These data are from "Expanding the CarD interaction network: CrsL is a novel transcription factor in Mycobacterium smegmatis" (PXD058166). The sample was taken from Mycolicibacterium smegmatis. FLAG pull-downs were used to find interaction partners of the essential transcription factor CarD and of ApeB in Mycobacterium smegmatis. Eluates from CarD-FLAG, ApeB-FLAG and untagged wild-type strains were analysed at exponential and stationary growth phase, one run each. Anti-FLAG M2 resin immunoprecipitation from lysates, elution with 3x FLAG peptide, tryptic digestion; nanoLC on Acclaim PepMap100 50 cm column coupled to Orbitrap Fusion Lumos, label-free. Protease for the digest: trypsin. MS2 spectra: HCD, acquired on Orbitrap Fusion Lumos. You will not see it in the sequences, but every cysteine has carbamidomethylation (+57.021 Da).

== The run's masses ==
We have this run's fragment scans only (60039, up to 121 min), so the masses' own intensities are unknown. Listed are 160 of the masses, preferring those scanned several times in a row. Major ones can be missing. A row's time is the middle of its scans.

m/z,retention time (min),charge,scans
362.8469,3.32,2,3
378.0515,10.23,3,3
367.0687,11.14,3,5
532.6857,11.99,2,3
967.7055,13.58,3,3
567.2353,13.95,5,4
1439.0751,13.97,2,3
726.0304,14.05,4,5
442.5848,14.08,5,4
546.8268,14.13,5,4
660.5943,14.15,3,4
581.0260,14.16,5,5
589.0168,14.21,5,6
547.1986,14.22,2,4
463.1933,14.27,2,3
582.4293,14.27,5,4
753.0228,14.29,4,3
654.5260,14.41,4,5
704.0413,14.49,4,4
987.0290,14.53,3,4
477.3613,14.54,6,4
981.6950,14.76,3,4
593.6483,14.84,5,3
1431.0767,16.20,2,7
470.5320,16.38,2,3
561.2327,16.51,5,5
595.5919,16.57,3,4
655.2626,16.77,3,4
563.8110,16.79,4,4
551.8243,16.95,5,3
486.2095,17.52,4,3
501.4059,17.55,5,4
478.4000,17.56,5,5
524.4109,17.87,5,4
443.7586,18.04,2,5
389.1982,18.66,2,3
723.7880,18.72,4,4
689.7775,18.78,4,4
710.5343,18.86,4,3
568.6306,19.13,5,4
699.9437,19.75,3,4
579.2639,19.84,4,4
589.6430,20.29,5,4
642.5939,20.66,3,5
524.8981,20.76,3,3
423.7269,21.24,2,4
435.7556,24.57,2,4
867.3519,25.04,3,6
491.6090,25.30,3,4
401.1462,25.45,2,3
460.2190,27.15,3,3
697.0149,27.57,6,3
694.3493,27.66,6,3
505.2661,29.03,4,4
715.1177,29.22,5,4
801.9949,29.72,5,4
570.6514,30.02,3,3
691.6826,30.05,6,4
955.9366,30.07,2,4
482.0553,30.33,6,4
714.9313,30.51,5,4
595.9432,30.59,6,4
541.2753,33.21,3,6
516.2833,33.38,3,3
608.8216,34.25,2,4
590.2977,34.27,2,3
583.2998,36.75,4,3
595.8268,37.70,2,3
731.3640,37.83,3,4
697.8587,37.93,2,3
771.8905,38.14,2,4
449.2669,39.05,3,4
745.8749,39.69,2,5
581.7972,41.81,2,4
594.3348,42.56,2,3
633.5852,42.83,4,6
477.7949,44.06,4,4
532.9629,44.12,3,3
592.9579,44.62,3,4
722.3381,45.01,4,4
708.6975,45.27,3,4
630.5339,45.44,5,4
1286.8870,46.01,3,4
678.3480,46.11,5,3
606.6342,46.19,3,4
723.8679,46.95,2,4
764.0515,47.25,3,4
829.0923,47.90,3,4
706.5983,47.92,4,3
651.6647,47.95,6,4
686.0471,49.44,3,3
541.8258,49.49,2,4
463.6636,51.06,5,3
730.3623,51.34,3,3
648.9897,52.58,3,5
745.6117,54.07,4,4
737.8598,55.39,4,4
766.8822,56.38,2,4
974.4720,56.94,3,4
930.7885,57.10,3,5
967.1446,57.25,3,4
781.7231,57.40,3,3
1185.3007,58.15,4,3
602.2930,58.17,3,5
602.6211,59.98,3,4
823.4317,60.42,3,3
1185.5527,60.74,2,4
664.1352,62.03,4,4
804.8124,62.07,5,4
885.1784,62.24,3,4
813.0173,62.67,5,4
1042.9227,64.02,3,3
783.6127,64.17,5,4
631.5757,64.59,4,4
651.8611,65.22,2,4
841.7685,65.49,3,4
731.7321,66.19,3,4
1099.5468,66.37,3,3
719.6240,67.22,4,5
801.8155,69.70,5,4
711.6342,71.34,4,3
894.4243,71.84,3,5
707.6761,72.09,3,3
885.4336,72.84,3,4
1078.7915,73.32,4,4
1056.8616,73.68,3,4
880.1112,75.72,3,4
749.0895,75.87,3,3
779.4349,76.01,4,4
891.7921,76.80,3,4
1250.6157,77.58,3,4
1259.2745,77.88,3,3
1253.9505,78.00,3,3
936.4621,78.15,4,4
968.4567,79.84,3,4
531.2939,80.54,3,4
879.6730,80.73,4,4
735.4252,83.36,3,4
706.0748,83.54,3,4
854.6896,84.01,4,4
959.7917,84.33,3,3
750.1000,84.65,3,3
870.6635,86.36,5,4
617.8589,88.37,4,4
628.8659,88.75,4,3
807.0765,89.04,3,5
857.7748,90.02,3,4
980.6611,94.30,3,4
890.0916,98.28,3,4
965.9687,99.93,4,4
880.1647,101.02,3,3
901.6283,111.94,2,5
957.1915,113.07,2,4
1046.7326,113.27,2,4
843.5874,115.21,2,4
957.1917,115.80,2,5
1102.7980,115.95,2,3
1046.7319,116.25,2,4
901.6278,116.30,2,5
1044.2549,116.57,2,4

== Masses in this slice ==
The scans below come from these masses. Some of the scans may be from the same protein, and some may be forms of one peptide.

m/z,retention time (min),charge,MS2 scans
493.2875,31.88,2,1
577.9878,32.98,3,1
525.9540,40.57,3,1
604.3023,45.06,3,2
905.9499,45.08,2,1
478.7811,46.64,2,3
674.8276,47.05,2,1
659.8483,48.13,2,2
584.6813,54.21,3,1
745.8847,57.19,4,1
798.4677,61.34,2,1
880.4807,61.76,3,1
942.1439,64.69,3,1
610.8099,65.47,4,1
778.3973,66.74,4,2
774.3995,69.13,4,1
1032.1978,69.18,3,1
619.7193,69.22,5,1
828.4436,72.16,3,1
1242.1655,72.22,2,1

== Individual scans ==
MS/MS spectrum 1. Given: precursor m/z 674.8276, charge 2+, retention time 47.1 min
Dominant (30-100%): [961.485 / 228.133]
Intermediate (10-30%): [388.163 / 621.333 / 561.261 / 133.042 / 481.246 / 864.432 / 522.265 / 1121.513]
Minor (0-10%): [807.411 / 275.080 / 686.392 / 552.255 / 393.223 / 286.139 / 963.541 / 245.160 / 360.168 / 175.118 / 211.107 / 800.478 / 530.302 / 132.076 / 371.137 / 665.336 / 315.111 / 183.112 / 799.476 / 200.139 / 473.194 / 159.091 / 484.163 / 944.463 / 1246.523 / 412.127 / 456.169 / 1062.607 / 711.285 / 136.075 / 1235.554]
Fragment annotation: y1 (175.118), y3 (393.223), y4 (522.265), y5 (621.333), y6 (807.411), y7 (864.432), y8 (961.485), y8++ (481.246), y9 (1121.513), y9++ (561.261), y10 (1235.554), b2 (228.133), b3 (388.163), y8-NH3 (944.463), y9-H2O++ (552.255), b2-NH3 (211.107), b3-NH3 (371.137), b6-NH3 (711.285), a2 (200.139), a3 (360.168), internal NC (275.080), internal CPG (315.111), imm(C(cam)) (133.042), imm(W) (159.091)
Best candidate: INCPGWVEAFR, 99%
From: Short-chain dehydrogenase/reductase SDR (MSMEI_4090, I7FPA9)
Probably mixed in: ADVVYLGVGQLGR [z=2] - b3 (286.139), y5 (530.302), y7 (686.392), y8 (799.476)

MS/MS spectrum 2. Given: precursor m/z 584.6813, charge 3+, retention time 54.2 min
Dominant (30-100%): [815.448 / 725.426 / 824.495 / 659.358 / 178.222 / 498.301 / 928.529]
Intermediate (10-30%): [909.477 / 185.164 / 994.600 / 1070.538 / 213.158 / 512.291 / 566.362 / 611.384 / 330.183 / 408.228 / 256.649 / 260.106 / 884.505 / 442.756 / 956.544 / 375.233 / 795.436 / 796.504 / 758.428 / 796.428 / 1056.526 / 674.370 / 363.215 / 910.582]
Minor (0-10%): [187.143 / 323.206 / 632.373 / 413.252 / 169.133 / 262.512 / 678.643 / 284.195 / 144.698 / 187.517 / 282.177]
Fragment annotation: y3 (375.233), y4 (512.291), y4++ (256.649), y5 (659.358), y5++ (330.183), y6 (758.428), y7 (815.448), y7++ (408.228), y8 (928.529), b4 (498.301), b5 (611.384), b6 (725.426), b6++ (363.215), b7 (824.495), b9 (994.600), a7 (796.504), internal VL-CO (185.164), internal VL (213.158)
Best candidate: RLLDINVLGVFHTVR, 99%
From: Short-chain dehydrogenase/reductase SDR (MSMEI_4090, I7FPA9)

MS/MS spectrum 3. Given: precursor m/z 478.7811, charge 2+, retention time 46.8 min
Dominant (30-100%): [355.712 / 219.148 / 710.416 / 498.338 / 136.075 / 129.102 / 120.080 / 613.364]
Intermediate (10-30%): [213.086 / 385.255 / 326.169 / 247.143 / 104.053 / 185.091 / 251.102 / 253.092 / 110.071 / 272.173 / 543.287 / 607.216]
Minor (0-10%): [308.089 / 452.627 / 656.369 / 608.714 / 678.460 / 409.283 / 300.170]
Fragment annotation: y2 (272.173), y3 (385.255), y4 (498.338), y5 (613.364), y6 (710.416), y6++ (355.712), b2 (247.143), a2 (219.148), internal PD-CO (185.091), internal PD (213.086), internal PDL (326.169), imm(F) (120.080)
Best candidate: FVPDLLPR, 99%
From: Short-chain dehydrogenase/reductase SDR (MSMEI_4090, I7FPA9)

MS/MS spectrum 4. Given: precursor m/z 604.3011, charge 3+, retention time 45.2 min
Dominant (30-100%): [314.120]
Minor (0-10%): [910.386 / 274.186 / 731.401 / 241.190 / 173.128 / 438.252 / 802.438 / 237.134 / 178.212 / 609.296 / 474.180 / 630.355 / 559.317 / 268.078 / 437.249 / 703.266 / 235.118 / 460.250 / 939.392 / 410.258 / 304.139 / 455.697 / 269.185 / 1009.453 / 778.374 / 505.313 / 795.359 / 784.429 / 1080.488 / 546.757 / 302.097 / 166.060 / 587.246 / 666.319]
Fragment annotation: y2 (274.186), y4 (460.250), y5 (559.317), y6 (630.355), y7 (731.401), y8 (802.438), b6 (609.296), b7 (666.319), b8 (795.359), b9 (910.386), b9++ (455.697), b10 (1009.453), b11 (1080.488), y8-H2O (784.429), internal GED (302.097)
Best candidate: AHADTLGEDVATAVADVR, 99%
From: Short-chain dehydrogenase/reductase SDR (MSMEI_4090, I7FPA9)

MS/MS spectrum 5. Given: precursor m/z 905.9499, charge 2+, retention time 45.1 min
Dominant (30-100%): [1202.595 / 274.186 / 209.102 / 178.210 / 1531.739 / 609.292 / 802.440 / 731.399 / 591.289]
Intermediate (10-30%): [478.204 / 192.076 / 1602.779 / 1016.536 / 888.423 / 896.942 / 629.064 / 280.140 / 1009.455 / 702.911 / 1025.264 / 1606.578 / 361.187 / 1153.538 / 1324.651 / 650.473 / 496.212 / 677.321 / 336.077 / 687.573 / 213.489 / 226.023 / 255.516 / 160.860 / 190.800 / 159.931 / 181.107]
Same neutral mass as scan 4, at another charge and at about the same time. Recurring here: scan 4's b6, b10, y2, y7 and y8.
Fragment annotation: y2 (274.186), y7 (731.399), y8 (802.440), y10 (1016.536), y12 (1202.595), y15 (1531.739), y16 (1602.779), b2 (209.102), b3 (280.140), b5 (496.212), b6 (609.292), b10 (1009.455), b5-H2O (478.204), b6-H2O (591.289), a2 (181.107), precursor-H2O++ (896.942)
Best candidate: AHADTLGEDVATAVADVR, 90%
From: Short-chain dehydrogenase/reductase SDR (MSMEI_4090, I7FPA9)

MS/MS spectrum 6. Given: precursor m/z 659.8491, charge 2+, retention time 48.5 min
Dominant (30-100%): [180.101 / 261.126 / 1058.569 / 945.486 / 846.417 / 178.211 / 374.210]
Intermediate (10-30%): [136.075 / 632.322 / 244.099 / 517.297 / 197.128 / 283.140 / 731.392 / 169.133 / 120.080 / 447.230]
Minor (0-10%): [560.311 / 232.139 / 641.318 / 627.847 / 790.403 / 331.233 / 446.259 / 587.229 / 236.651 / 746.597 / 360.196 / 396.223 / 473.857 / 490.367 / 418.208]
Fragment annotation: y3 (331.233), y4 (446.259), y5 (517.297), y6 (632.322), y7 (731.392), y8 (846.417), y9 (945.486), y10 (1058.569), b2 (261.126), b3 (374.210), b2-CH4SO (197.128), precursor-CH4SO++ (627.847)
Best candidate: LM[+15.9949]LVDVDADALK, 99%
From: Short-chain dehydrogenase/reductase SDR (MSMEI_4090, I7FPA9)
Probably mixed in: LGVTIYEQSPVTEISQGR [z=3] - y2 (232.139), y3 (360.196), y4 (447.230), y5 (560.311), y7 (790.403)

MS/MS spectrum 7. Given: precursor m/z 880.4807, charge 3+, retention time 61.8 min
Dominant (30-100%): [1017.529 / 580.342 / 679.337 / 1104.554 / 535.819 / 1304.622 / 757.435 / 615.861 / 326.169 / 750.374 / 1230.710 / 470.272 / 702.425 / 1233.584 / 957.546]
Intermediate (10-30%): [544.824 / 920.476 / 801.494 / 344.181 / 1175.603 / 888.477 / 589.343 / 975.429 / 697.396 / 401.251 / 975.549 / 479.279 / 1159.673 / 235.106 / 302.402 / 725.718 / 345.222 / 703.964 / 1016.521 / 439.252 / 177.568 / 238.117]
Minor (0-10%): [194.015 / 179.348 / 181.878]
Fragment annotation: y6 (679.337), y7 (750.374), y9 (920.476), y10 (1017.529), y11 (1104.554), y12 (1175.603), b5 (589.343), b6 (702.425), b7 (801.494), b7++ (401.251), b9 (975.549), b10++ (544.824), b11 (1159.673), b11++ (580.342), b12 (1230.710), b12++ (615.861), b13++ (697.396), b9-H2O (957.546), b9-H2O++ (479.279), b10-H2O++ (535.819), internal AY (235.106)
Best candidate: RGYVLIVSSLAAYAASPGLAPYNASK, 99%
From: Short-chain dehydrogenase/reductase SDR (MSMEI_4090, I7FPA9)

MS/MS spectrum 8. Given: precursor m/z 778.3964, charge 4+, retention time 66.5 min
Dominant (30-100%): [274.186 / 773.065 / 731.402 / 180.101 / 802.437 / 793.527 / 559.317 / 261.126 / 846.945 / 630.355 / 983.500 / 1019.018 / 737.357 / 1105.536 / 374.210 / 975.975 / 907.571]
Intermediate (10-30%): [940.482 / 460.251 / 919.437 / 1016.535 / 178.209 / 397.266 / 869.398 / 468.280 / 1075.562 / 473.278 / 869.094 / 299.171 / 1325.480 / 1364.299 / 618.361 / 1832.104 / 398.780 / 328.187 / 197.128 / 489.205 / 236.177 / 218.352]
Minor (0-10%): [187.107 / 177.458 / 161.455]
Relative to scan 5, this peptide measures about 1299.67 Da heavier. Shared peaks include that scan's y2, y7, y8 and y10.
Fragment annotation: y2 (274.186), y4 (460.251), y5 (559.317), y6 (630.355), y7 (731.402), y8 (802.437), y10 (1016.535), b2 (261.126), b3 (374.210), b4 (473.278), b19++ (983.500), b21++ (1105.536), b21+++ (737.357), b2-CH4SO (197.128), internal LVD (328.187)
Best candidate: LM[+15.9949]LVDVDADALKAHADTLGEDVATAVADVR, 90%
From: Short-chain dehydrogenase/reductase SDR (MSMEI_4090, I7FPA9)

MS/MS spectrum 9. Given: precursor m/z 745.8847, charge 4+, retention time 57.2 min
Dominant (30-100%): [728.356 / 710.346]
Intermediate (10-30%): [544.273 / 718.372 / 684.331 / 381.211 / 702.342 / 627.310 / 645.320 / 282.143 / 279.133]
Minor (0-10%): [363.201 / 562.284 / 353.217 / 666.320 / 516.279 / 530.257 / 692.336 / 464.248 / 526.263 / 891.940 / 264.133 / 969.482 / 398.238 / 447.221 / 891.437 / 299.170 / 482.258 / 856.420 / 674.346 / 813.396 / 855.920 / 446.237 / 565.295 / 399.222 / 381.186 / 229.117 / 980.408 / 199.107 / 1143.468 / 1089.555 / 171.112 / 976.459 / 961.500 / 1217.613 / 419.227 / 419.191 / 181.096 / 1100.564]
Fragment annotation: y8 (961.500), y9 (1089.555), y10 (1217.613), y15++ (855.920), y16++ (891.437), y18++ (969.482), b12 (1100.564), y15++ isotope (856.420), y16++ isotope (891.940)
Best candidate: FGGIDVVVANAGVASYGSVQQVDPEAFKR, 90%
From: Short-chain dehydrogenase/reductase SDR (MSMEI_4090, I7FPA9)

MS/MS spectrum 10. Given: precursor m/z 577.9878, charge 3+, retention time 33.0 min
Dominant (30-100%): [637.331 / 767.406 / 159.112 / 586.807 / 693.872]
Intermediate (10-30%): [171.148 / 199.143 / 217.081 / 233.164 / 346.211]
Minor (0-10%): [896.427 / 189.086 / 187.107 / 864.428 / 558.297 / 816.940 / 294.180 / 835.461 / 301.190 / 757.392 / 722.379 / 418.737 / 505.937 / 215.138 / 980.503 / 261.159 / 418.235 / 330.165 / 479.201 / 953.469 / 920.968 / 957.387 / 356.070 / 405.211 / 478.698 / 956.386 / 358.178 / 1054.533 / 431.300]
Fragment annotation: y12++ (558.297), y13++ (586.807), y14++ (637.331), y15++ (693.872), y16++ (767.406), y17++ (816.940), b2 (199.143), b3 (346.211), y7-NH3 (757.392), a2 (171.148), internal VS-CO (159.112), internal VS (187.107), internal IT (215.138), internal FI-CO (233.164), internal FI (261.159)
Best candidate: VVFITGGGAGVGAEVSRR, 90%
From: Short-chain dehydrogenase/reductase SDR (MSMEI_4090, I7FPA9)

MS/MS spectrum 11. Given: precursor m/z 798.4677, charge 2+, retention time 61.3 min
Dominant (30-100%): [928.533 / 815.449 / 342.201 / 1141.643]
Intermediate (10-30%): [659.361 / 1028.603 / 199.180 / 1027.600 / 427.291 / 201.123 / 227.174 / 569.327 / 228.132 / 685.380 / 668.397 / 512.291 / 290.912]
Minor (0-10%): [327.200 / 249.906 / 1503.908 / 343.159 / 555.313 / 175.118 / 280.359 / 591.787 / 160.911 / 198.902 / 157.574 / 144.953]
Compared with scan 2, the neutral mass is about 156.10 Da lighter. Shared peaks include scan 2's y4, y5, y7 and y8. Moved by the same mass: that scan's b4 to 342.201 (b3 here), b6 to 569.327 (b5 here), b7 to 668.397 (b6 here).
Fragment annotation: y1 (175.118), y4 (512.291), y5 (659.361), y7 (815.449), y8 (928.533), y9 (1027.600), y10 (1141.643), y12++ (685.380), b2 (227.174), b3 (342.201), b5 (569.327), b6 (668.397), a2 (199.180), internal TV (201.123), internal IN (228.132), internal INV (327.200), internal DIN (343.159), y9 isotope (1028.603)
Best candidate: LLDINVLGVFHTVR, 99%
From: Short-chain dehydrogenase/reductase SDR (MSMEI_4090, I7FPA9)

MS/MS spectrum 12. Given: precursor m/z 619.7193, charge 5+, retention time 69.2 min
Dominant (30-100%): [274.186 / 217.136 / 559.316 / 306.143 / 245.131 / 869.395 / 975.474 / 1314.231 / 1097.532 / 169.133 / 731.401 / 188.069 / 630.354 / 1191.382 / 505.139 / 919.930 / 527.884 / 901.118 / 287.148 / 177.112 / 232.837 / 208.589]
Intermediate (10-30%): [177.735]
Relative to scan 8, the neutral mass is about 16.00 Da lighter. The peaks in common include that scan's y2, y5, y6 and y7. Shifted by that mass, divided by the ion's charge: scan 8's b2 to 245.131, b21++ to 1097.532.
Fragment annotation: y2 (274.186), y5 (559.316), y6 (630.354), y7 (731.401), b2 (245.131), b21++ (1097.532), a2 (217.136)
Best candidate: LMLVDVDADALKAHADTLGEDVATAVADVR, 60%
From: Short-chain dehydrogenase/reductase SDR (MSMEI_4090, I7FPA9), if the peptide is right

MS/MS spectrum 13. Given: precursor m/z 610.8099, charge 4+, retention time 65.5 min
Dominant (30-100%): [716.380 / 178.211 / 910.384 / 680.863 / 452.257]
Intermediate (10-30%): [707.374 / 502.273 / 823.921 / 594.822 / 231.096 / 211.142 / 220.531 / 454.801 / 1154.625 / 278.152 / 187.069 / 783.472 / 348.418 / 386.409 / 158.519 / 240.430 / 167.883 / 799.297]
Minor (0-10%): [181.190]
Fragment annotation: y2 (278.152), y8++ (452.257), y11++ (594.822), y13++ (680.863), y14++ (716.380), b9 (910.384), y14-H2O++ (707.374), internal AD (187.069)
Best candidate: AHADTLGEDVATAVADVRDLAAMK, 90%
From: Short-chain dehydrogenase/reductase SDR (MSMEI_4090, I7FPA9)

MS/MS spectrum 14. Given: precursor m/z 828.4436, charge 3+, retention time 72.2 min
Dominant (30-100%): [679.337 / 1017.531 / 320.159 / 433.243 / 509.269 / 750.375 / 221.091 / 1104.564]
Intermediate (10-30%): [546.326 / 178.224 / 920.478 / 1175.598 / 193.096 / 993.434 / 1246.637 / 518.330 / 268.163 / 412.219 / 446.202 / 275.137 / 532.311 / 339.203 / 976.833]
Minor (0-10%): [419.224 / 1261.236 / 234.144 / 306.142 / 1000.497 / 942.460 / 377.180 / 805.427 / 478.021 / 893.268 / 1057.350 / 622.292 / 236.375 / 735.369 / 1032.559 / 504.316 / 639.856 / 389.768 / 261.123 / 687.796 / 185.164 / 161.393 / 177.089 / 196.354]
Against scan 7, the neutral mass is about 156.11 Da lighter. Recurring here: that scan's y6, y7, y9, y10, y11 and y12. Shifted by that mass: scan 7's b5 to 433.243 (b4 here), b6 to 546.326 (b5 here).
Fragment annotation: y2 (234.144), y4 (419.224), y6 (679.337), y7 (750.375), y9 (920.478), y10 (1017.531), y10++ (509.269), y11 (1104.564), y12 (1175.598), y13 (1246.637), b2 (221.091), b3 (320.159), b4 (433.243), b5 (546.326), y10-NH3 (1000.497), a2 (193.096), a5 (518.330), internal PY (261.123), internal PGL (268.163), internal AAY (306.142), internal PGLA (339.203), internal AAYA (377.180), internal APYN (446.202)
Best candidate: GYVLIVSSLAAYAASPGLAPYNASK, 99%
From: Short-chain dehydrogenase/reductase SDR (MSMEI_4090, I7FPA9)

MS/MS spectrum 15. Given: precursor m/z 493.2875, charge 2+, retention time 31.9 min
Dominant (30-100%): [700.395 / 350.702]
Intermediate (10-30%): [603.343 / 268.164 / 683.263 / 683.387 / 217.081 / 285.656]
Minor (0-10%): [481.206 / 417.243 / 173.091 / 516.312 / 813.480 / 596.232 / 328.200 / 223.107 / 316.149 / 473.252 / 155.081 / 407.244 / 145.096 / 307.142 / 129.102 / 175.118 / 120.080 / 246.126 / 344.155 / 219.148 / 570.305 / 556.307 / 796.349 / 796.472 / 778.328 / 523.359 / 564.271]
Fragment annotation: y1 (175.118), y3 (417.243), y4 (516.312), y5 (603.343), y6 (700.395), y6++ (350.702), y7 (813.480), y7++ (407.244), b2 (173.091), b2-H2O (155.081), b3-H2O (268.164), a2 (145.096)
Best candidate: ATLPSVIER, 99%
From: Short-chain dehydrogenase/reductase SDR (MSMEI_4090, I7FPA9)
Probably mixed in: CLKAPILSDSSCK [z=3] - y2 (307.142), b4 (473.252), y4 (481.206), b5 (570.305), y5 (596.232), y6 (683.263), b6 (683.387), y7 (796.349), b7 (796.472)

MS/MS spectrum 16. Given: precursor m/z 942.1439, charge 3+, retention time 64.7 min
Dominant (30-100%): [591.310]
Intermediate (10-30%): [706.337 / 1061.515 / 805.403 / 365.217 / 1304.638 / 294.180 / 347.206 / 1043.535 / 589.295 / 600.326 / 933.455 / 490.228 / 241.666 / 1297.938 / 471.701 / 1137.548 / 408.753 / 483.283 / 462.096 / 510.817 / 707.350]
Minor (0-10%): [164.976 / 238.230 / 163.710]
Compared with scan 9, this peptide measures about 156.10 Da lighter. Shifted by that mass: that scan's y8 to 805.403 (y7 here), y9 to 933.455 (y8 here), y10 to 1061.515 (y9 here).
Fragment annotation: y2 (294.180), y3 (365.217), y5 (591.310), y6 (706.337), y7 (805.403), y8 (933.455), y9 (1061.515), y12 (1304.638), b5 (490.228), b6 (589.295), b11 (1043.535), y3-H2O (347.206)
Best candidate: FGGIDVVVANAGVASYGSVQQVDPEAFK, 90%
From: Short-chain dehydrogenase/reductase SDR (MSMEI_4090, I7FPA9)

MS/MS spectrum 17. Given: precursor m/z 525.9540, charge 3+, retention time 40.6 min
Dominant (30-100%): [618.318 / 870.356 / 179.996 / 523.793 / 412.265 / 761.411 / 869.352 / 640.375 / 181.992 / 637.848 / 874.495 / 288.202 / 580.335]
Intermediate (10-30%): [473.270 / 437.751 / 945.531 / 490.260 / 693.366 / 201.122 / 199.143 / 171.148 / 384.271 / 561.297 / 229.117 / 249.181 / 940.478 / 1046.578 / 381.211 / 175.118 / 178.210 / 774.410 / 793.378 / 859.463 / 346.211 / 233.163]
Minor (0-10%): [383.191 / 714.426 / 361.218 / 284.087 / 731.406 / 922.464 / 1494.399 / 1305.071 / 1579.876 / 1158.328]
Fragment annotation: y1 (175.118), y3 (361.218), y4 (490.260), y5 (561.297), y6 (618.318), y8 (774.410), b2 (199.143), b3 (346.211), b8 (731.406), b10 (859.463), a2 (171.148)
Best candidate: VVFITGGGAGVGAEVSR, 99%
From: Short-chain dehydrogenase/reductase SDR (MSMEI_4090, I7FPA9)
Probably mixed in: GRVVLDGQDLTALSEKELR [z=4] - y2 (288.202), b4 (412.265), b6 (640.375), y6 (761.411), y7 (874.495), b9 (940.478), y8 (945.531), y9 (1046.578)

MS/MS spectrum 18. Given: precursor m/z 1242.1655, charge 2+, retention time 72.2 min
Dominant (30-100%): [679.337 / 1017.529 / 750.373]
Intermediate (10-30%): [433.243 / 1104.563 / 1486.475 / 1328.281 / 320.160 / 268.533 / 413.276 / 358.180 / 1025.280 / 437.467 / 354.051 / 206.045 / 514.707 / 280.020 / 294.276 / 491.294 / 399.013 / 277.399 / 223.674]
The same neutral mass as scan 14, in a different charge state and at about the same time. The peaks in common include scan 14's b3, b4, y6, y7, y10 and y11.
Fragment annotation: y6 (679.337), y7 (750.373), y10 (1017.529), y11 (1104.563), b3 (320.160), b4 (433.243), internal LIVS (413.276)
Best candidate: GYVLIVSSLAAYAASPGLAPYNASK, 90%
From: Short-chain dehydrogenase/reductase SDR (MSMEI_4090, I7FPA9)

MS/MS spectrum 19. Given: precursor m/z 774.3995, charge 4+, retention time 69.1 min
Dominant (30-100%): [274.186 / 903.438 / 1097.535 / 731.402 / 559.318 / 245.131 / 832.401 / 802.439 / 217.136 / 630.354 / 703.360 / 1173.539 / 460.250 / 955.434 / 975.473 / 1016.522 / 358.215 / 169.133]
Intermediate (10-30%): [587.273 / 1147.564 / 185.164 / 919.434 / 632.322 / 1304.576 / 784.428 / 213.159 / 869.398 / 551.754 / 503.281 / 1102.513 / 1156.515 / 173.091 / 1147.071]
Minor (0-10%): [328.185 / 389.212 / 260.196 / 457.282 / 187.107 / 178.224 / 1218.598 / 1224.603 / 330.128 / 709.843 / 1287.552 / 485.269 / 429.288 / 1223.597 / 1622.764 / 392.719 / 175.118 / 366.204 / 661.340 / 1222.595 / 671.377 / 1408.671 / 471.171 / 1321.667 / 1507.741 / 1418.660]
Against scan 8, this peptide measures about 15.99 Da lighter. Shared peaks include that scan's y2, y4, y5, y6, y7 and y8. Moved by the same mass, divided by the ion's charge: scan 8's b2 to 245.131, b3 to 358.215, b4 to 457.282, b21++ to 1097.535.
Fragment annotation: y1 (175.118), y2 (274.186), y3 (389.212), y4 (460.250), y5 (559.318), y6 (630.354), y7 (731.402), y7++ (366.204), y8 (802.439), b2 (245.131), b3 (358.215), b4 (457.282), b6 (671.377), b21++ (1097.535), b22++ (1147.071), y8-H2O (784.428), y8-H2O++ (392.719), b24-NH3++ (1224.603), a2 (217.136), a4 (429.288), internal AT (173.091), internal LVD (328.185), internal DVD (330.128)
Best candidate: LMLVDVDADALKAHADTLGEDVATAVADVR, 90%
From: Short-chain dehydrogenase/reductase SDR (MSMEI_4090, I7FPA9)
Probably mixed in: LVANSPDEEFAMLAEAENELK [z=3] - b2 (213.159), y2 (260.196), b5 (485.269), y4 (503.281), y5 (632.322), y6 (703.360), y7 (832.401), y8 (903.438), b9 (955.434), y9 (1016.522), y10 (1147.564), b11 (1173.539), y11 (1218.598), b12 (1304.576)

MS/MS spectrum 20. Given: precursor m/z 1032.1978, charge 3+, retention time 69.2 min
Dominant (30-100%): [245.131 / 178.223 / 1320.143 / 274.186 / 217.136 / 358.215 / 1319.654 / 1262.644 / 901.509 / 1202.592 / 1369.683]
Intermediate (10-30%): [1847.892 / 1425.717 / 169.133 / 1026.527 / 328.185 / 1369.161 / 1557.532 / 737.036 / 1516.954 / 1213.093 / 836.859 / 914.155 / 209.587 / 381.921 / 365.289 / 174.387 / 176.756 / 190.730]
The same neutral mass as scan 19, at another charge and at about the same time. Shared peaks include that scan's b2, b3 and y2.
Fragment annotation: y2 (274.186), y9 (901.509), y12 (1202.592), y20++ (1026.527), y26++ (1319.654), y27++ (1369.161), y28++ (1425.717), b2 (245.131), b3 (358.215), a2 (217.136), internal LVD (328.185)
Best candidate: LMLVDVDADALKAHADTLGEDVATAVADVR, 60%
From: Short-chain dehydrogenase/reductase SDR (MSMEI_4090, I7FPA9), if the peptide is right

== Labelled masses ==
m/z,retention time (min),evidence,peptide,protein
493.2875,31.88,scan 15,ATLPSVIER,Short-chain dehydrogenase/reductase SDR (I7FPA9)
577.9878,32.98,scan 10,VVFITGGGAGVGAEVSRR,Short-chain dehydrogenase/reductase SDR (I7FPA9)
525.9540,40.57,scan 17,VVFITGGGAGVGAEVSR,Short-chain dehydrogenase/reductase SDR (I7FPA9)
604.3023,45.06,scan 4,AHADTLGEDVATAVADVR,Short-chain dehydrogenase/reductase SDR (I7FPA9)
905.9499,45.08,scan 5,AHADTLGEDVATAVADVR,Short-chain dehydrogenase/reductase SDR (I7FPA9)
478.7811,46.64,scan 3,FVPDLLPR,Short-chain dehydrogenase/reductase SDR (I7FPA9)
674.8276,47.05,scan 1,INCPGWVEAFR,Short-chain dehydrogenase/reductase SDR (I7FPA9)
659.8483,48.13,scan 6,LM[+15.9949]LVDVDADALK,Short-chain dehydrogenase/reductase SDR (I7FPA9)
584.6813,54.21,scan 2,RLLDINVLGVFHTVR,Short-chain dehydrogenase/reductase SDR (I7FPA9)
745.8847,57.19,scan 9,FGGIDVVVANAGVASYGSVQQVDPEAFKR,Short-chain dehydrogenase/reductase SDR (I7FPA9)
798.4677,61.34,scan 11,LLDINVLGVFHTVR,Short-chain dehydrogenase/reductase SDR (I7FPA9)
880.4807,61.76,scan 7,RGYVLIVSSLAAYAASPGLAPYNASK,Short-chain dehydrogenase/reductase SDR (I7FPA9)
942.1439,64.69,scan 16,FGGIDVVVANAGVASYGSVQQVDPEAFK,Short-chain dehydrogenase/reductase SDR (I7FPA9)
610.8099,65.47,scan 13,AHADTLGEDVATAVADVRDLAAMK,Short-chain dehydrogenase/reductase SDR (I7FPA9)
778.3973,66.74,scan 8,LM[+15.9949]LVDVDADALKAHADTLGEDVATAVADVR,Short-chain dehydrogenase/reductase SDR (I7FPA9)
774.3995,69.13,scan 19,LMLVDVDADALKAHADTLGEDVATAVADVR,Short-chain dehydrogenase/reductase SDR (I7FPA9)
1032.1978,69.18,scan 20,LMLVDVDADALKAHADTLGEDVATAVADVR (uncertain),"Short-chain dehydrogenase/reductase SDR (I7FPA9), if the peptide is right"
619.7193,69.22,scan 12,LMLVDVDADALKAHADTLGEDVATAVADVR (uncertain),"Short-chain dehydrogenase/reductase SDR (I7FPA9), if the peptide is right"
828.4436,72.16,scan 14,GYVLIVSSLAAYAASPGLAPYNASK,Short-chain dehydrogenase/reductase SDR (I7FPA9)
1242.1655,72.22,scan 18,GYVLIVSSLAAYAASPGLAPYNASK,Short-chain dehydrogenase/reductase SDR (I7FPA9)

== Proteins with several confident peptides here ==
- Scans 1, 2, 3, 4, 5, 6, 7, 8, 9, 10, 11, 13, 14, 15, 16, 17, 18 and 19: 15 peptides of Short-chain dehydrogenase/reductase SDR (MSMEI_4090, I7FPA9). These scans cover residues 12-29, 37-72, 82-159, 238-248 and 266-273 of its 295 residues. Scans 12 and 20 may belong here too.